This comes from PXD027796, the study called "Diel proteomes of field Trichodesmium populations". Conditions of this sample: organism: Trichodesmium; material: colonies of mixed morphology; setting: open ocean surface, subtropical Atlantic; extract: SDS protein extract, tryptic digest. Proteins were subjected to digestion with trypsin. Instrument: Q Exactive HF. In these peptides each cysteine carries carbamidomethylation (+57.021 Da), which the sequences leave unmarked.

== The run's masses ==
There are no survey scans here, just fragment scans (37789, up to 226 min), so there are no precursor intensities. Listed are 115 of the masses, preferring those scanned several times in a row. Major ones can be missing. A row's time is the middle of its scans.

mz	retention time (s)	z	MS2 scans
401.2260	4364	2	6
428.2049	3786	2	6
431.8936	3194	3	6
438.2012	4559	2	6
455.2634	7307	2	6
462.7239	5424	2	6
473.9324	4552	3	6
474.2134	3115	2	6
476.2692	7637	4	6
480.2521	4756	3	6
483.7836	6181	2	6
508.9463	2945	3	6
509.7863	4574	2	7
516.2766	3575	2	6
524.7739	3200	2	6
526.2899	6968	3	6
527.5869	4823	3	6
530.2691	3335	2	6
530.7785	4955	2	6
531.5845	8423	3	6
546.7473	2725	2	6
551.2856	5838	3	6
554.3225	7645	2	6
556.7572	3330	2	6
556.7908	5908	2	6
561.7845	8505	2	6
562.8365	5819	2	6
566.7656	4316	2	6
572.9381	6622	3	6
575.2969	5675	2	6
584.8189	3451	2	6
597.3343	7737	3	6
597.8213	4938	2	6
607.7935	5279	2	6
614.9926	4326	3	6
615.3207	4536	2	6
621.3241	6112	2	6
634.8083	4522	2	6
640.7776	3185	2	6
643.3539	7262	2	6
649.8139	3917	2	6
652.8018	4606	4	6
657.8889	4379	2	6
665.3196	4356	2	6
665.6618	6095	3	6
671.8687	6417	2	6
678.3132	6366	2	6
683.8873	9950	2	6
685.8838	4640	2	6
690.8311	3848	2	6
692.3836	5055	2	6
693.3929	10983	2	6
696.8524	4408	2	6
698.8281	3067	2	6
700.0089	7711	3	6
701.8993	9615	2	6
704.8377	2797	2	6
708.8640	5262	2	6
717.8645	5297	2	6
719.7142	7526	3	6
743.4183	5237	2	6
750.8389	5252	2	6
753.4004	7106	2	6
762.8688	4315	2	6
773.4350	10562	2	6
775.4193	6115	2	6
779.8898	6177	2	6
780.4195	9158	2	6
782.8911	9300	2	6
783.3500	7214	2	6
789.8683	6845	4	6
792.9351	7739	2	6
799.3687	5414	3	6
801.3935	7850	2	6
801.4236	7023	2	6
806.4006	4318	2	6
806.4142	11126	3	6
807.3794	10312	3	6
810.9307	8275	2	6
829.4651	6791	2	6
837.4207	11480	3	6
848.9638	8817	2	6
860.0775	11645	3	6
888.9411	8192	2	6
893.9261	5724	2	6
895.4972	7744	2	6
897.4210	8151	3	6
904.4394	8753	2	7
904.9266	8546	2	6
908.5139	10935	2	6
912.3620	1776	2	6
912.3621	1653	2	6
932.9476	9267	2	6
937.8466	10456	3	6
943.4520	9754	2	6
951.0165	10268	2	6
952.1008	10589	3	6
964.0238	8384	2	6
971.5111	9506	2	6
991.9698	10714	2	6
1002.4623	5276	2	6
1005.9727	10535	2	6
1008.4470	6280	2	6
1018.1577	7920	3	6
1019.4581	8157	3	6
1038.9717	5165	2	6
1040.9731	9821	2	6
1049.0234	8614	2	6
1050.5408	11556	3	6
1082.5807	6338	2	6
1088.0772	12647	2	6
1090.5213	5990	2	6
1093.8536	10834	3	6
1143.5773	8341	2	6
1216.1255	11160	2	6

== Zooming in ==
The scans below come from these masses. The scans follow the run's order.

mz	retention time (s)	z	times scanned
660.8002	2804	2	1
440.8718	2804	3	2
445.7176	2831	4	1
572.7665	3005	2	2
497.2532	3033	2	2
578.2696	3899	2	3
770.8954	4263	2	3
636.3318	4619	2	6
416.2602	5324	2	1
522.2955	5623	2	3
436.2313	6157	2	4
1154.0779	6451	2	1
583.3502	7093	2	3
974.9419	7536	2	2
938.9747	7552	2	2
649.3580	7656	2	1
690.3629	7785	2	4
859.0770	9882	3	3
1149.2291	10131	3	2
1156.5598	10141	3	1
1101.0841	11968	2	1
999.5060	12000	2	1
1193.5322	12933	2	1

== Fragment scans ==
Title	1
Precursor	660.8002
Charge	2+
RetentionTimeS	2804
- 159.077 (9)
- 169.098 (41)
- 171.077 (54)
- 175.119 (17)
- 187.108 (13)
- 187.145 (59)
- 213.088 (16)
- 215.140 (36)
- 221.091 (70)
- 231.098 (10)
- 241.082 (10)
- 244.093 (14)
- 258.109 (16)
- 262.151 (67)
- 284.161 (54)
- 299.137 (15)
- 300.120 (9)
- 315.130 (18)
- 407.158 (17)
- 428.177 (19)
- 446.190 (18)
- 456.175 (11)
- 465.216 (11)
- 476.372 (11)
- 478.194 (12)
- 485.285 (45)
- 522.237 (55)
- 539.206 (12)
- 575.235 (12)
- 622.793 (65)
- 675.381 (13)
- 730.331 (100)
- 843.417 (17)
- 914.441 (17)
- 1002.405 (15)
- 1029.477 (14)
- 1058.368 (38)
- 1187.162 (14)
Candidates, best first:
#1 YGADAIAHGCTGK | very strong, 99%
What each peak is: 187.108 [y(2)-NH3], 221.091 [b(2)], 244.093 [int(GAD)], 258.109 [int(ADA)], 315.130 [int(GADA)], 407.158 [b(4)], 465.216 [y(4)], 478.194 [b(5)], 522.237 [y(5)], 730.331 [y(7)], 843.417 [y(8)], 914.441 [y(9)], 1029.477 [y(10)]

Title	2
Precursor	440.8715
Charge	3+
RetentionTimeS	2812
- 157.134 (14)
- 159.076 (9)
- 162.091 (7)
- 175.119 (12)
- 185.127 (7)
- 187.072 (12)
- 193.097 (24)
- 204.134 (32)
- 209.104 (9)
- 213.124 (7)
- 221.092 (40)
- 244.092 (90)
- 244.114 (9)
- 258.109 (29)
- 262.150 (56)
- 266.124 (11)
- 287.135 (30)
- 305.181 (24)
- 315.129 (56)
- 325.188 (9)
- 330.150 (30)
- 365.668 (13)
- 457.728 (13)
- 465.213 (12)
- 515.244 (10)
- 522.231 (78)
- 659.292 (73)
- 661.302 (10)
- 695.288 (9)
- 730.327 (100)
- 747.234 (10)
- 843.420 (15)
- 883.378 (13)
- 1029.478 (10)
The same neutral mass as scan 1, in a different charge state and at about the same time. Shared peaks include scan 1's b(2), y(4), y(5), y(7), y(8) and y(10).
Candidates, best first:
#1 YGADAIAHGCTGK | very strong, 99%
What each peak is: 157.134 [int(AI-CO)], 159.076 [int(TG)], 185.127 [int(AI)], 187.072 [int(AD)], 193.097 [a(2)], 204.134 [y(2)], 209.104 [int(AH)], 221.092 [b(2)], 244.092 [int(GAD)], 258.109 [int(ADA)], 266.124 [int(AHG)], 305.181 [y(3)], 315.129 [int(GADA)], 330.150 [y(6)²⁺], 365.668 [y(7)²⁺], 457.728 [y(9)²⁺], 465.213 [y(4)], 515.244 [y(10)²⁺], 522.231 [y(5)], 659.292 [y(6)], 730.327 [y(7)], 843.420 [y(8)], 1029.478 [y(10)]

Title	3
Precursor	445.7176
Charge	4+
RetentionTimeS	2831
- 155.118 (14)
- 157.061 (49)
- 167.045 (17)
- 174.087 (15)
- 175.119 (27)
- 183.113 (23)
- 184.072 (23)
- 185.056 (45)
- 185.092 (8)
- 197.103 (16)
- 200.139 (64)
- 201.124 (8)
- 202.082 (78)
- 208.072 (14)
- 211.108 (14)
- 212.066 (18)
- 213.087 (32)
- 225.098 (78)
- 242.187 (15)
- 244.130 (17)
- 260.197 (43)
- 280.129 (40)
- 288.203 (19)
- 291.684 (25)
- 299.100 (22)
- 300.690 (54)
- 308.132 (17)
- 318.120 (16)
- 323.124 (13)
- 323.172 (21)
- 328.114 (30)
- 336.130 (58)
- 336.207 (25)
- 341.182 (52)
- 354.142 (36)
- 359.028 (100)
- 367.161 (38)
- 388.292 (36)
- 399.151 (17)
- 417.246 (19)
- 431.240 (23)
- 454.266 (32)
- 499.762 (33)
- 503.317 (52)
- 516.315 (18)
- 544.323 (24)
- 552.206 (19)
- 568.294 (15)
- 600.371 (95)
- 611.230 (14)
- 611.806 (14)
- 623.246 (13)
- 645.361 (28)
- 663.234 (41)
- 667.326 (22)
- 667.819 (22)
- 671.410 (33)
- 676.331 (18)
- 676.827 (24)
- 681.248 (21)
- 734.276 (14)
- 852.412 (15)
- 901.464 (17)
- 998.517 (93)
Candidates, best first:
#1 SNNIESHPDDAPDKLK | very strong, 99%
What each peak is: 174.087 [a(2)], 184.072 [b(2)-H2O], 185.056 [b(2)-NH3], 202.082 [b(2)], 242.187 [y(2)-H2O], 260.197 [y(2)], 291.684 [y(5)-H2O²⁺], 299.100 [b(3)-NH3], 300.690 [y(5)²⁺], 328.114 [int(PDD)], 336.130 [int(ESH-H2O)], 336.207 [y(6)²⁺], 341.182 [int(PDK)], 354.142 [int(ESH)], 388.292 [y(3)], 399.151 [int(PDDA)], 454.266 [int(PDKL)], 499.762 [y(9)²⁺], 503.317 [y(4)], 568.294 [y(10)²⁺], 600.371 [y(5)], 611.230 [int(PDDAPD)], 611.806 [y(11)²⁺], 667.326 [y(12)-H2O²⁺], 667.819 [y(12)-NH3²⁺], 671.410 [y(6)], 676.331 [y(12)²⁺], 676.827 [y(12)²⁺ 13C], 901.464 [y(8)], 998.517 [y(9)]

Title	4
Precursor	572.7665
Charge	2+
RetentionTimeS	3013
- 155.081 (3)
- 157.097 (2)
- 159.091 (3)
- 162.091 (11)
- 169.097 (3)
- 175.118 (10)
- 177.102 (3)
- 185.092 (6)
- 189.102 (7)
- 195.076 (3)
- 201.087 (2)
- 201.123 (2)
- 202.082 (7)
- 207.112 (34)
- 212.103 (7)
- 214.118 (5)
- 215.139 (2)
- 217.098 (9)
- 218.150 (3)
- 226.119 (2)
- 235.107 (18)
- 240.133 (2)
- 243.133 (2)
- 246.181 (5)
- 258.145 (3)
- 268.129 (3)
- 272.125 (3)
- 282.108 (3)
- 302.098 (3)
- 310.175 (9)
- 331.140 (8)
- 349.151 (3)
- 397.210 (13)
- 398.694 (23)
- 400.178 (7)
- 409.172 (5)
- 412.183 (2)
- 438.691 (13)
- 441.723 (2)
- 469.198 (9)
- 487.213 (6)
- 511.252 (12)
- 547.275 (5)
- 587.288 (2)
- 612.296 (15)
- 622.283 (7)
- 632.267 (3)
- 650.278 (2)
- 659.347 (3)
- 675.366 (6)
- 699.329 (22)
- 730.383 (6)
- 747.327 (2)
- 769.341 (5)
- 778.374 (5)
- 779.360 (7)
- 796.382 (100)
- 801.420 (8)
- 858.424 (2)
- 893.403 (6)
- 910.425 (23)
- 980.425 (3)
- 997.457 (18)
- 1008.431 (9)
Candidates, best first:
#1 FSNPSTNSYK | very strong, 99%
What each peak is: 157.097 [int(PS-CO)], 185.092 [int(PS)], 202.082 [int(SN)], 207.112 [a(2)], 212.103 [int(NP)], 217.098 [b(2)-H2O], 235.107 [b(2)], 310.175 [y(2)], 331.140 [b(3)-H2O], 349.151 [b(3)], 397.210 [y(3)], 398.694 [y(7)²⁺], 487.213 [int(PSTNS)], 511.252 [y(4)], 612.296 [y(5)], 650.278 [int(PSTNSY)], 699.329 [y(6)], 778.374 [y(7)-H2O], 779.360 [y(7)-NH3], 796.382 [y(7)], 893.403 [y(8)-NH3], 910.425 [y(8)], 997.457 [y(9)]

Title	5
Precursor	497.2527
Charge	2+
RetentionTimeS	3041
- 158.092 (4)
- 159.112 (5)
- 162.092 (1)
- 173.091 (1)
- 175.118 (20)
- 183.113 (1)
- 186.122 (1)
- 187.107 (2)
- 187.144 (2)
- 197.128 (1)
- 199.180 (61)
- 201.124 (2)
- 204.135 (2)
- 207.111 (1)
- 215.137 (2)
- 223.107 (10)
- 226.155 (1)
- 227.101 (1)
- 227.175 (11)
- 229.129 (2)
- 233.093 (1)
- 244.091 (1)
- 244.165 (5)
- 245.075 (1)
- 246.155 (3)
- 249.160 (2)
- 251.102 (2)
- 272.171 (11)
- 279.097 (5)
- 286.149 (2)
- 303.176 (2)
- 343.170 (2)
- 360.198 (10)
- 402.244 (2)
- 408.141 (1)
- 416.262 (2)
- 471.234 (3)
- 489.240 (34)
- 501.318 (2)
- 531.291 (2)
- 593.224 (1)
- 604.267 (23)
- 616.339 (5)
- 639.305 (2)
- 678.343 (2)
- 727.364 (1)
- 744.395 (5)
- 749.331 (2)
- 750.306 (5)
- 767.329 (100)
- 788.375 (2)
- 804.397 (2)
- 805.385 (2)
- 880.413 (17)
Candidates, best first:
#1 IIYN(+0.98)ENAR | very strong, 99%
What each peak is: 158.092 [y(1)-NH3], 175.118 [y(1)], 199.180 [a(2)], 227.175 [b(2)], 229.129 [y(2)-NH3], 244.091 [int(EN)], 245.075 [int(N(+0.98)E)], 246.155 [y(2)], 251.102 [int(YN(+0.98)-CO)], 279.097 [int(YN(+0.98))], 343.170 [y(3)-NH3], 360.198 [y(3)], 408.141 [int(YN(+0.98)E)], 471.234 [y(4)-H2O], 489.240 [y(4)], 604.267 [y(5)], 750.306 [y(6)-NH3], 767.329 [y(6)], 880.413 [y(7)]

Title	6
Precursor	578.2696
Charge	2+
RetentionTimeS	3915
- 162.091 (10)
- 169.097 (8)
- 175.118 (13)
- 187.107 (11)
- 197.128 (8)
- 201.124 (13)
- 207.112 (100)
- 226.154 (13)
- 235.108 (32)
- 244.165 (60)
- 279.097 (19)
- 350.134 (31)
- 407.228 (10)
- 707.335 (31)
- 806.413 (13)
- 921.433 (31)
Candidates, best first:
#1 AYDVEGGGYPK | very strong, 99%
What each peak is: 207.112 [a(2)], 226.154 [y(2)-H2O], 235.108 [b(2)], 244.165 [y(2)], 279.097 [int(YD)], 350.134 [b(3)], 407.228 [y(3)], 707.335 [y(7)], 921.433 [y(9)]

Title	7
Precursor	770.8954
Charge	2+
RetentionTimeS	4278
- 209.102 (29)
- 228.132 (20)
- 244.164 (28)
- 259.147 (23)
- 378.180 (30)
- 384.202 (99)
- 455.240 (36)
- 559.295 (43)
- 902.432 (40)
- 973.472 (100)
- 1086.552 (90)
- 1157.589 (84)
Candidates, best first:
#1 (+42.01)-MIPAIENRDLNGR | very weak, 25%
#2 anything else | moderate, 75%
What each peak is: 228.132 [int(LN)], 259.147 [a(2)], 973.472 [y(8)], 1086.552 [y(9)], 1157.589 [y(10)]

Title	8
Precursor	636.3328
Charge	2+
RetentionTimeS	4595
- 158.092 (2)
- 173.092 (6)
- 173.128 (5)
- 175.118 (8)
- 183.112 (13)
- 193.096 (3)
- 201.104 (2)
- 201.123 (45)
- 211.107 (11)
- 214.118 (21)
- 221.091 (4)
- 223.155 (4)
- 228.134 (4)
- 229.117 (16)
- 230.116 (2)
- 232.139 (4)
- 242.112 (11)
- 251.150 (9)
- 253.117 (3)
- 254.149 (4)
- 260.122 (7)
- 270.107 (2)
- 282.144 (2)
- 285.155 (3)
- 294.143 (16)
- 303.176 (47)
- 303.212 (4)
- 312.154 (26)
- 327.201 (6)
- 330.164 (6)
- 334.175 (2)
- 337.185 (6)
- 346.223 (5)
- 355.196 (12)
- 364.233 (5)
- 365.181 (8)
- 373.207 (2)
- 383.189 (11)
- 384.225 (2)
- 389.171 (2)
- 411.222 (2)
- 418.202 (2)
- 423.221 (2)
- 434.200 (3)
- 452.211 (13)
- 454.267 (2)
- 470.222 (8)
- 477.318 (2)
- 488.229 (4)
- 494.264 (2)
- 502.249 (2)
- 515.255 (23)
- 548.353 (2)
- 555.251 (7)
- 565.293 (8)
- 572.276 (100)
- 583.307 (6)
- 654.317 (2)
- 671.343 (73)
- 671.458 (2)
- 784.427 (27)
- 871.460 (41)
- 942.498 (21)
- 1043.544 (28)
Candidates, best first:
#1 EVTASLVGPDAGR | very strong, 99%
What each peak is: 158.092 [y(1)-NH3], 173.092 [int(TA)], 175.118 [y(1)], 201.123 [a(2)], 211.107 [b(2)-H2O], 229.117 [b(2)], 232.139 [y(2)], 242.112 [int(TAS-H2O)], 254.149 [int(VGP)], 260.122 [int(TAS)], 270.107 [int(GPD)], 303.176 [y(3)], 312.154 [b(3)-H2O], 330.164 [b(3)], 373.207 [int(TASL)], 383.189 [b(4)-H2O], 418.202 [y(4)], 470.222 [b(5)-H2O], 488.229 [b(5)], 515.255 [y(5)], 555.251 [y(6)-NH3], 572.276 [y(6)], 583.307 [b(6)-H2O], 654.317 [y(7)-NH3], 671.343 [y(7)], 784.427 [y(8)], 871.460 [y(9)], 942.498 [y(10)], 1043.544 [y(11)]

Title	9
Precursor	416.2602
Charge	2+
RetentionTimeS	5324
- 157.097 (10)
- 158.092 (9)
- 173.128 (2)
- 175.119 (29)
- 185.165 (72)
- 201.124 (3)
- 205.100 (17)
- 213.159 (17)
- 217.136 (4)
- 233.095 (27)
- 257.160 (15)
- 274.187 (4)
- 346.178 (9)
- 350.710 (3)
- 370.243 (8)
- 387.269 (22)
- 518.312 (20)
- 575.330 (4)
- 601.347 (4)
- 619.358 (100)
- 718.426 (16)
Candidates, best first:
#1 LVTMIVR | very strong, 99%
What each peak is: 158.092 [y(1)-NH3], 173.128 [int(VT-CO)], 175.119 [y(1)], 185.165 [a(2)], 201.124 [int(VT)], 205.100 [int(TM-CO)], 213.159 [b(2)], 233.095 [int(TM)], 257.160 [y(2)-NH3], 274.187 [y(2)], 346.178 [int(TMI)], 350.710 [y(6)-H2O²⁺], 370.243 [y(3)-NH3], 387.269 [y(3)], 518.312 [y(4)], 601.347 [y(5)-H2O], 619.358 [y(5)], 718.426 [y(6)]

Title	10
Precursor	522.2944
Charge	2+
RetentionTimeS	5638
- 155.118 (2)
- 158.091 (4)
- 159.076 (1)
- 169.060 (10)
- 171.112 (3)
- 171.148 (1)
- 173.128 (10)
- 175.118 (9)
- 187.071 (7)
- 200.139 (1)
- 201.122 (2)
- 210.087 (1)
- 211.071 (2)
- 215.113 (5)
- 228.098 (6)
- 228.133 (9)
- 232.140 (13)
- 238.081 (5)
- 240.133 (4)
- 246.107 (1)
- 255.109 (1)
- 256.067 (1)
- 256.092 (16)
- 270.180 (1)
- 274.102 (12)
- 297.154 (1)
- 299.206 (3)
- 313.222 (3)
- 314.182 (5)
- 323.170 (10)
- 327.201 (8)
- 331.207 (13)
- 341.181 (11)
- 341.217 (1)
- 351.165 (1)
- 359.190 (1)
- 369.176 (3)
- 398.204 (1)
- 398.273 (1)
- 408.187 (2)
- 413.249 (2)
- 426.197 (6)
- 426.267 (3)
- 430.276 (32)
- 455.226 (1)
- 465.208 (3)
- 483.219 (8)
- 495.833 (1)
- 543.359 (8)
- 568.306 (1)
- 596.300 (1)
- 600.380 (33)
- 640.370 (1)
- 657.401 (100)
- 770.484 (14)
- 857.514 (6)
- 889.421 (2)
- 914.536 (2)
Candidates, best first:
#1 EGSLGGIVVGR | very strong, 99%
What each peak is: 158.091 [y(1)-NH3], 159.076 [a(2)], 169.060 [b(2)-H2O], 171.112 [int(LG)], 173.128 [int(SL-CO)], 175.118 [y(1)], 187.071 [b(2)], 201.122 [int(SL)], 215.113 [y(2)-NH3], 228.133 [int(LGG)], 232.140 [y(2)], 246.107 [a(3)], 256.092 [b(3)-H2O], 270.180 [int(GIV)], 274.102 [b(3)], 314.182 [y(3)-NH3], 327.201 [int(GGIV)], 331.207 [y(3)], 341.217 [int(LGGI)], 369.176 [b(4)-H2O], 413.249 [y(4)-NH3], 426.197 [b(5)-H2O], 430.276 [y(4)], 483.219 [b(6)-H2O], 543.359 [y(5)], 596.300 [b(7)-H2O], 600.380 [y(6)], 640.370 [y(7)-NH3], 657.401 [y(7)], 770.484 [y(8)], 857.514 [y(9)], 914.536 [y(10)]

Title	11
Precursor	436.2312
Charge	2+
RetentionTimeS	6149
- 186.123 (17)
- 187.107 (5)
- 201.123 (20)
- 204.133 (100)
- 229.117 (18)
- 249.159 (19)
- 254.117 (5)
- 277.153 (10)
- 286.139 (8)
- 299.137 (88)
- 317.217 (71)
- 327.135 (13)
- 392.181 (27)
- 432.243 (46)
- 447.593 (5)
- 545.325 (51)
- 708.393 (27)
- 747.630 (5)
Candidates, best first:
#1 YYLDLGK | strong, 90%
What each peak is: 186.123 [y(2)-H2O], 187.107 [y(2)-NH3], 201.123 [int(LD-CO)], 204.133 [y(2)], 229.117 [int(LD)], 249.159 [int(YL-CO)], 277.153 [int(YL)], 286.139 [int(DLG)], 299.137 [a(2)], 317.217 [y(3)], 327.135 [b(2)], 392.181 [int(YLD)], 432.243 [y(4)], 545.325 [y(5)], 708.393 [y(6)]

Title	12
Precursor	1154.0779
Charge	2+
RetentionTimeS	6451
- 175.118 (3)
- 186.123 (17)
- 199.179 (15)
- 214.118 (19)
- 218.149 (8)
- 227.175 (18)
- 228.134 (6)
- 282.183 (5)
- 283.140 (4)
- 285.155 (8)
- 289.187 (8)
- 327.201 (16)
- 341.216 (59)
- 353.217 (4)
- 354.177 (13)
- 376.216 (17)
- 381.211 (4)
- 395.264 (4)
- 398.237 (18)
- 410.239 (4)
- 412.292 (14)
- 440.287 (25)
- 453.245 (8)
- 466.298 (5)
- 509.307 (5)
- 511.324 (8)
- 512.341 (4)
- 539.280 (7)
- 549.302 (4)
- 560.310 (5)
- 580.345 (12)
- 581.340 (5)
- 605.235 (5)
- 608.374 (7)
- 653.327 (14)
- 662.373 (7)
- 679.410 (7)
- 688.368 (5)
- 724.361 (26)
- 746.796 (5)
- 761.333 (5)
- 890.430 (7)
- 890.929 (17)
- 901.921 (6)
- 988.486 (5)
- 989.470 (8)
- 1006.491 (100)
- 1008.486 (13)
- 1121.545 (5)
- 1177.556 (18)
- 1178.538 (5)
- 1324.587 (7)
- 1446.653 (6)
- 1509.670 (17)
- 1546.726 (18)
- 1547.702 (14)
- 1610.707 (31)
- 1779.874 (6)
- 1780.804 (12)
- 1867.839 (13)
Candidates, best first:
#1 IINIASVTGQMGN(+0.98)PGQANYSAAK isolated at M+1 | weak, 55%
#2 IINIASVTGQMGNPGQANYSAAK isolated at M+2 | very weak, 15%
#3 IINIASVTGQ(+0.98)MGNPGQANYSAAK isolated at M+1 | very weak, 10%
#4 IIN(+0.98)IASVTGQMGNPGQANYSAAK isolated at M+1 | very weak, 5%
The extra dalton could be deamidation or an isotope peak.
What each peak is (top candidate): 199.179 [a(2)], 218.149 [y(2)], 227.175 [b(2)], 283.140 [int(PGQ)], 289.187 [y(3)], 341.216 [b(3)], 354.177 [int(PGQA)], 376.216 [y(4)], 539.280 [y(5)], 653.327 [y(6)], 724.361 [y(7)], 988.486 [y(10)-H2O], 989.470 [y(10)-NH3], 1006.491 [y(10)], 1178.538 [y(12)]

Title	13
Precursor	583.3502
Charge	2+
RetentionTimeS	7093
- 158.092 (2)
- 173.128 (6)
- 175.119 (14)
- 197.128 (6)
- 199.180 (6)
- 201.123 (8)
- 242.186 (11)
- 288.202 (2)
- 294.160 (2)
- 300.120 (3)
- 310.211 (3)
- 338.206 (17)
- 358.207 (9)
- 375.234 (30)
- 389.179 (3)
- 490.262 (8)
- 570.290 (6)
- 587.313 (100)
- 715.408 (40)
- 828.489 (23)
Candidates, best first: no reliable match

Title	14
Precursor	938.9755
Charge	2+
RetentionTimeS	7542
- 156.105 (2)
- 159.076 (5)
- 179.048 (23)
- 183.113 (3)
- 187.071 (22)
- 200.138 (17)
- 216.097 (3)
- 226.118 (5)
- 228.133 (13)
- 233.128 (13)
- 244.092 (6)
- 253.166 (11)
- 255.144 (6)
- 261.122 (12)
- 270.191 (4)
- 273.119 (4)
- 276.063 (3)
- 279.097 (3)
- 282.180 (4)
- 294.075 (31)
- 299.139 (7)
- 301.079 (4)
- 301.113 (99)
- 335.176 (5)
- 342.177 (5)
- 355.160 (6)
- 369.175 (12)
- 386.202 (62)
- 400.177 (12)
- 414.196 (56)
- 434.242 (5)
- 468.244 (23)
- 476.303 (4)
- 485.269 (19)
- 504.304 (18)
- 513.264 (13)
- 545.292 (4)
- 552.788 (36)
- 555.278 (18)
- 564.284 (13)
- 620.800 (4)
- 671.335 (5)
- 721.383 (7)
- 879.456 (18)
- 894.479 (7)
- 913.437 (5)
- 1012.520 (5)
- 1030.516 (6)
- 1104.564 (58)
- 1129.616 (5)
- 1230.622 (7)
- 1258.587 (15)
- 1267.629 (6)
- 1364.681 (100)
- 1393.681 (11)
Candidates, best first:
#1 GENIVPYPQGTSTVVGMK | very strong, 99%
What each peak is: 159.076 [a(2)], 187.071 [b(2)], 200.138 [int(NI-CO)], 216.097 [int(EN-CO)], 226.118 [int(PQ)], 228.133 [int(NI)], 244.092 [int(EN)], 261.122 [y(2)-NH3], 273.119 [a(3)], 301.113 [b(3)], 335.176 [y(3)], 386.202 [a(4)], 414.196 [b(4)], 434.242 [y(4)], 485.269 [a(5)], 513.264 [b(5)], 552.788 [y(11)²⁺], 721.383 [y(7)], 879.456 [y(9)], 1104.564 [y(11)], 1267.629 [y(12)], 1364.681 [y(13)]

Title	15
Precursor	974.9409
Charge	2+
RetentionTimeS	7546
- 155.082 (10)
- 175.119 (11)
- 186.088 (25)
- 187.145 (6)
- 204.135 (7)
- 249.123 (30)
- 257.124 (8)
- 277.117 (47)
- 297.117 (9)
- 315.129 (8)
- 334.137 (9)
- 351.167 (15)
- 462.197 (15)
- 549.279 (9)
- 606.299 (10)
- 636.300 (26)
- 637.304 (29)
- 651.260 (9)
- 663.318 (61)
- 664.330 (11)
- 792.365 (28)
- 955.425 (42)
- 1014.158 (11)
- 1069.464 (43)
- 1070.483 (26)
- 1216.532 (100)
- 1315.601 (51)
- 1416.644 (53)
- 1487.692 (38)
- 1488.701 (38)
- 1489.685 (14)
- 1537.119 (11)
Candidates, best first:
#1 FEGQATVFNYEGGPNYR | very strong, 99%
What each peak is: 155.082 [int(GP)], 175.119 [y(1)], 186.088 [int(GQ)], 249.123 [a(2)], 257.124 [int(GQA)], 277.117 [b(2)], 297.117 [int(EGQ-H2O)], 315.129 [int(EGQ)], 334.137 [b(3)], 462.197 [b(4)], 549.279 [y(4)], 606.299 [y(5)], 663.318 [y(6)], 792.365 [y(7)], 955.425 [y(8)], 1069.464 [y(9)], 1216.532 [y(10)], 1315.601 [y(11)], 1416.644 [y(12)], 1487.692 [y(13)], 1488.701 [y(13) 13C]

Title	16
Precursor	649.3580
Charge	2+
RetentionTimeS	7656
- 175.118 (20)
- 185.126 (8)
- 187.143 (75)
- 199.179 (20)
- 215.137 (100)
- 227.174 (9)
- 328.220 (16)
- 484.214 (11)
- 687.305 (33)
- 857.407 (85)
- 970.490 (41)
Candidates, best first:
#1 TLLIGLGENPDR | strong, 90%
What each peak is: 175.118 [y(1)], 187.143 [a(2)], 199.179 [int(LL-CO)], 215.137 [b(2)], 227.174 [int(LL)], 328.220 [b(3)], 484.214 [y(4)-NH3], 687.305 [y(6)], 857.407 [y(8)], 970.490 [y(9)]

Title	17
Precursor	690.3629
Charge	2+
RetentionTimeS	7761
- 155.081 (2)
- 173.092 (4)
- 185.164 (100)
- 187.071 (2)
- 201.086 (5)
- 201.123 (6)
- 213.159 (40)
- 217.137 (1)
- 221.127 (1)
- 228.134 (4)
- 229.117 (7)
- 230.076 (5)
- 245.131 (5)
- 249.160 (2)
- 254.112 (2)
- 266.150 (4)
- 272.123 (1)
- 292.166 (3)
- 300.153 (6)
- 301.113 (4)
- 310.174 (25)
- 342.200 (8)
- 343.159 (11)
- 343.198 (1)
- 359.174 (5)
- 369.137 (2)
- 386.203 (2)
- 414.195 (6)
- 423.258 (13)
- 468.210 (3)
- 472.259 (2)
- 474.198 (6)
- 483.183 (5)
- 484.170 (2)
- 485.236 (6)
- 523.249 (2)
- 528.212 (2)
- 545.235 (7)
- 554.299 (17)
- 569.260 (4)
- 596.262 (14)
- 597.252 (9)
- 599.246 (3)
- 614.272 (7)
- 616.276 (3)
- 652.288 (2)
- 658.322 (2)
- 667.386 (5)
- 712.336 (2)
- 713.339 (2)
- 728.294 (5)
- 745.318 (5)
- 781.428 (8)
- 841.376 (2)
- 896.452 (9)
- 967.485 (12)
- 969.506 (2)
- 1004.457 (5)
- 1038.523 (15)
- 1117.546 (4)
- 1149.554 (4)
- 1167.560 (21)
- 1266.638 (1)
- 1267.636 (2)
Candidates, best first:
#1 LVEAADNLMIYK | very strong, 99%
What each peak is: 173.092 [int(EA-CO)], 185.164 [a(2)], 187.071 [int(AD)], 201.086 [int(EA)], 201.123 [int(VE-CO)], 213.159 [b(2)], 217.137 [int(LM-CO)], 228.134 [int(NL)], 229.117 [int(VE)], 230.076 [int(DN)], 245.131 [int(LM)], 254.112 [int(EAA-H2O)], 272.123 [int(EAA)], 292.166 [y(2)-H2O], 300.153 [int(VEA)], 301.113 [int(ADN)], 310.174 [y(2)], 342.200 [b(3)], 343.159 [int(DNL)], 359.174 [int(NLM)], 414.195 [int(ADNL)], 423.258 [y(3)], 472.259 [int(NLMI)], 474.198 [int(DNLM)], 554.299 [y(4)], 667.386 [y(5)], 713.339 [b(7)], 781.428 [y(6)], 896.452 [y(7)], 967.485 [y(8)], 1038.523 [y(9)], 1149.554 [y(10)-H2O], 1167.560 [y(10)], 1266.638 [y(11)], 1267.636 [y(11) 13C]

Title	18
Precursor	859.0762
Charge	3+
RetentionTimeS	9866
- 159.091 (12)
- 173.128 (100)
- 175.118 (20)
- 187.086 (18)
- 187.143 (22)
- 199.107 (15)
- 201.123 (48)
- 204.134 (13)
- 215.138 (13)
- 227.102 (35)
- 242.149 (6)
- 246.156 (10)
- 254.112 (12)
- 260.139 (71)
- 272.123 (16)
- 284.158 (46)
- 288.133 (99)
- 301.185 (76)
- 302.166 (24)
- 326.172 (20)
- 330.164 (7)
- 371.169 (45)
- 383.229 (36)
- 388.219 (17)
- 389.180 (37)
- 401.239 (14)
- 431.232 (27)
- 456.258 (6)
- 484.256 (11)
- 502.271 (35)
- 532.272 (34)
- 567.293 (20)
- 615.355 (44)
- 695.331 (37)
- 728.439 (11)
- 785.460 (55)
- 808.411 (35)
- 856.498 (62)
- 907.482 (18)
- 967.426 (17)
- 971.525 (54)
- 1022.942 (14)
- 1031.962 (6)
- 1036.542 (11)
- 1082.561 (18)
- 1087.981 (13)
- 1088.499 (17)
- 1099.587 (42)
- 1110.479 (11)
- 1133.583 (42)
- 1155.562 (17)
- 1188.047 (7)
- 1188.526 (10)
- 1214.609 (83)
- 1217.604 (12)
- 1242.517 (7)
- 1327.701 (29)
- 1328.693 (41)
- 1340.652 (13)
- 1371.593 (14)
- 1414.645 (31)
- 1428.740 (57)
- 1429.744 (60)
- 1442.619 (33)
Candidates, best first: no peptide assigned

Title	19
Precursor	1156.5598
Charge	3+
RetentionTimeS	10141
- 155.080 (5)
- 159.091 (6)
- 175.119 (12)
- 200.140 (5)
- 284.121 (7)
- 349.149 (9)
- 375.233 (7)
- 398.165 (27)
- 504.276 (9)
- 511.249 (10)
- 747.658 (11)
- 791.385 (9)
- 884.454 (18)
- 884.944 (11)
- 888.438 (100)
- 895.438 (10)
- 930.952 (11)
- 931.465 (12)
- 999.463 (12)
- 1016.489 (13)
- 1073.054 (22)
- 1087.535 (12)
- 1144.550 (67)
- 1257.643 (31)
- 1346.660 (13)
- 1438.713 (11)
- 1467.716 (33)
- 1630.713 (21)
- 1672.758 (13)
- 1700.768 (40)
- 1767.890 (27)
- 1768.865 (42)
Candidates, best first: unassigned

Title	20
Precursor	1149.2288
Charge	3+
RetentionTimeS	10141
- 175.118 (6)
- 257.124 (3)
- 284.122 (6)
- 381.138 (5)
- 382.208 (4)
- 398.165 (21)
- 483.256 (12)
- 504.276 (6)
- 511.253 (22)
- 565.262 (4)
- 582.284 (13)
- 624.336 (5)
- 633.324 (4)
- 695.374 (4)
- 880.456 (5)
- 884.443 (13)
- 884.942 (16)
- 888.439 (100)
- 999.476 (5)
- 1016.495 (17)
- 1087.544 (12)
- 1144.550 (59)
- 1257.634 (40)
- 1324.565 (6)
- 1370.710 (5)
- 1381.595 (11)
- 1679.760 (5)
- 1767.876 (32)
Candidates, best first:
#1 FSNWGGQYQQQGIIAPGENILGAQPGTEETVR | strong, 90%
What each peak is: 175.118 [y(1)], 257.124 [int(QQ)], 284.122 [int(PGE)], 398.165 [int(PGEN)], 504.276 [y(4)], 624.336 [int(PGENIL)], 633.324 [y(5)], 884.443 [y(17)²⁺], 884.942 [y(17)²⁺ 13C], 888.439 [y(8)], 999.476 [y(9)-NH3], 1016.495 [y(9)], 1087.544 [y(10)], 1144.550 [y(11)], 1257.634 [y(12)], 1324.565 [b(11)], 1370.710 [y(13)], 1381.595 [b(12)], 1767.876 [y(17)]

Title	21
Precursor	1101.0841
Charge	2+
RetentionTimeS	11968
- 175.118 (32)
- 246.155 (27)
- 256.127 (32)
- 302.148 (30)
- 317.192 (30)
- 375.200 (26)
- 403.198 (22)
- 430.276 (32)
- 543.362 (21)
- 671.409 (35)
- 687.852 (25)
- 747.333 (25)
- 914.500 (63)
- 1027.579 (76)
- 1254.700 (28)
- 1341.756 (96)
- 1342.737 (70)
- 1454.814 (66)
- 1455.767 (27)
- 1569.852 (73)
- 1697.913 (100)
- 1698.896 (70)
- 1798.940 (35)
Candidates, best first:
#1 TPGFTGADLSNLLNEGAILAAR | very strong, 99%
What each peak is: 175.118 [y(1)], 246.155 [y(2)], 256.127 [b(3)], 302.148 [int(PGF)], 317.192 [y(3)], 375.200 [a(4)], 403.198 [b(4)], 430.276 [y(4)], 543.362 [y(5)], 671.409 [y(7)], 747.333 [b(8)], 914.500 [y(9)], 1027.579 [y(10)], 1254.700 [y(12)], 1341.756 [y(13)], 1454.814 [y(14)], 1569.852 [y(15)], 1697.913 [y(17)], 1798.940 [y(18)]

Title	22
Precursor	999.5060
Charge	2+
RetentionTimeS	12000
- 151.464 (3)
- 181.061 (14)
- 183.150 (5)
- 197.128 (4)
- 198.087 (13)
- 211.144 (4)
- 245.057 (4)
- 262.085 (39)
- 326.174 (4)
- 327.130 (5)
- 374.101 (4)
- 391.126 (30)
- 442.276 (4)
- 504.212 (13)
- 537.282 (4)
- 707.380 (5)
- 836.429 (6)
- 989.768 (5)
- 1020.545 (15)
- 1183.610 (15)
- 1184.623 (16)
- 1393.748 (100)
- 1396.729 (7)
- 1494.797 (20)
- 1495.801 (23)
Candidates, best first:
#1 NM(+15.99)ELTPIYAIEAVGSFAR | very strong, 99%
What each peak is: 183.150 [int(PI-CO)], 198.087 [b(2)-CH4SO], 211.144 [int(PI)], 245.057 [b(2)-NH3], 262.085 [b(2)], 327.130 [b(3)-CH4SO], 374.101 [b(3)-NH3], 391.126 [b(3)], 504.212 [b(4)], 537.282 [y(5)], 707.380 [y(7)], 836.429 [y(8)], 1020.545 [y(10)], 1183.610 [y(11)], 1184.623 [y(11) 13C], 1393.748 [y(13)], 1494.797 [y(14)], 1495.801 [y(14) 13C]

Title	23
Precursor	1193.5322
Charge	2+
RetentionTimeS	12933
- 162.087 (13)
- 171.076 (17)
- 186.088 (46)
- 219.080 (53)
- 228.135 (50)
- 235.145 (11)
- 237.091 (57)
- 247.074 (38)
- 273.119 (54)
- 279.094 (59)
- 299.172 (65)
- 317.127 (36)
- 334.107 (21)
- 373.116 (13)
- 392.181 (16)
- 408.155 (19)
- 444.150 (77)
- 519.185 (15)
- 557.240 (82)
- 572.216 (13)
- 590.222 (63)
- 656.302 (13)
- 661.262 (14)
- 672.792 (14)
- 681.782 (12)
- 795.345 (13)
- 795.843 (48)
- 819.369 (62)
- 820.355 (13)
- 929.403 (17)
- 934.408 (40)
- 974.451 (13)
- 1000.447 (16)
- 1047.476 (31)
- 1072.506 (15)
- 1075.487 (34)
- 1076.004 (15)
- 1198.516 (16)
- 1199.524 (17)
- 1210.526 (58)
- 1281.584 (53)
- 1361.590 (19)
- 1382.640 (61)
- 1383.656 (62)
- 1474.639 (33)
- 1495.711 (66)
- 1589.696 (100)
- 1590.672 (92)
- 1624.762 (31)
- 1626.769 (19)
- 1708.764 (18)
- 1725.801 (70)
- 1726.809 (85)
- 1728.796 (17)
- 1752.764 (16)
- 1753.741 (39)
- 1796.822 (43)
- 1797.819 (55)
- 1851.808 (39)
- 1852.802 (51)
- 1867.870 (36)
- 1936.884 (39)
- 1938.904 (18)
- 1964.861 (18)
Candidates, best first:
#1 DMSGQAATELTAYLDYVINAMS plus a sodium ion in place of a proton (+21.982 Da), site not determined | strong, 90%
What each peak is: 186.088 [int(GQ)], 219.080 [a(2)], 228.135 [int(IN)], 237.091 [y(2)], 247.074 [b(2)], 273.119 [int(SGQ)], 299.172 [int(INA)], 317.127 [int(NAM)], 334.107 [b(3)], 373.116 [b(4)-H2O], 519.185 [b(5)], 572.216 [b(6)-H2O], 590.222 [b(6)], 661.262 [b(7)], 934.408 [y(8)], 1047.476 [y(9)], 1210.526 [y(10)], 1281.584 [y(11)], 1382.640 [y(12)], 1495.711 [y(13)], 1589.696 [b(15)], 1624.762 [y(14)], 1708.764 [y(15)-NH3], 1725.801 [y(15)], 1726.809 [y(15) 13C], 1752.764 [b(16)], 1796.822 [y(16)], 1797.819 [y(16) 13C], 1851.808 [b(17)], 1852.802 [b(17) 13C], 1867.870 [y(17)], 1964.861 [b(18)]

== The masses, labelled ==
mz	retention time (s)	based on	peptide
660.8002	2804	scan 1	YGADAIAHGCTGK
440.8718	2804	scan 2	YGADAIAHGCTGK
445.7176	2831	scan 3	SNNIESHPDDAPDKLK
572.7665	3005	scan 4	FSNPSTNSYK
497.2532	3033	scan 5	IIYN(+0.98)ENAR
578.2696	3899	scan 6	AYDVEGGGYPK
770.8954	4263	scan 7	(+42.01)-MIPAIENRDLNGR (only a guess)
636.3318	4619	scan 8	EVTASLVGPDAGR
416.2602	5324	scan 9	LVTMIVR
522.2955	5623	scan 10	EGSLGGIVVGR
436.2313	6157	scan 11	YYLDLGK
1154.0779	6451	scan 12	IINIASVTGQMGN(+0.98)PGQANYSAAK isolated at M+1 (uncertain)
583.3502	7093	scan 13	unassigned
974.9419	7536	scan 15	FEGQATVFNYEGGPNYR
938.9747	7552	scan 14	GENIVPYPQGTSTVVGMK
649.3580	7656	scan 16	TLLIGLGENPDR
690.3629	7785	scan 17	LVEAADNLMIYK
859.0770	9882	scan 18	unassigned
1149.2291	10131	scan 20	FSNWGGQYQQQGIIAPGENILGAQPGTEETVR
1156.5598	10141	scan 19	unassigned
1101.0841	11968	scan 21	TPGFTGADLSNLLNEGAILAAR
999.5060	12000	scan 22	NM(+15.99)ELTPIYAIEAVGSFAR
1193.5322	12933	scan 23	DMSGQAATELTAYLDYVINAMS + a sodium ion in place of a proton (+21.982 Da) (site open)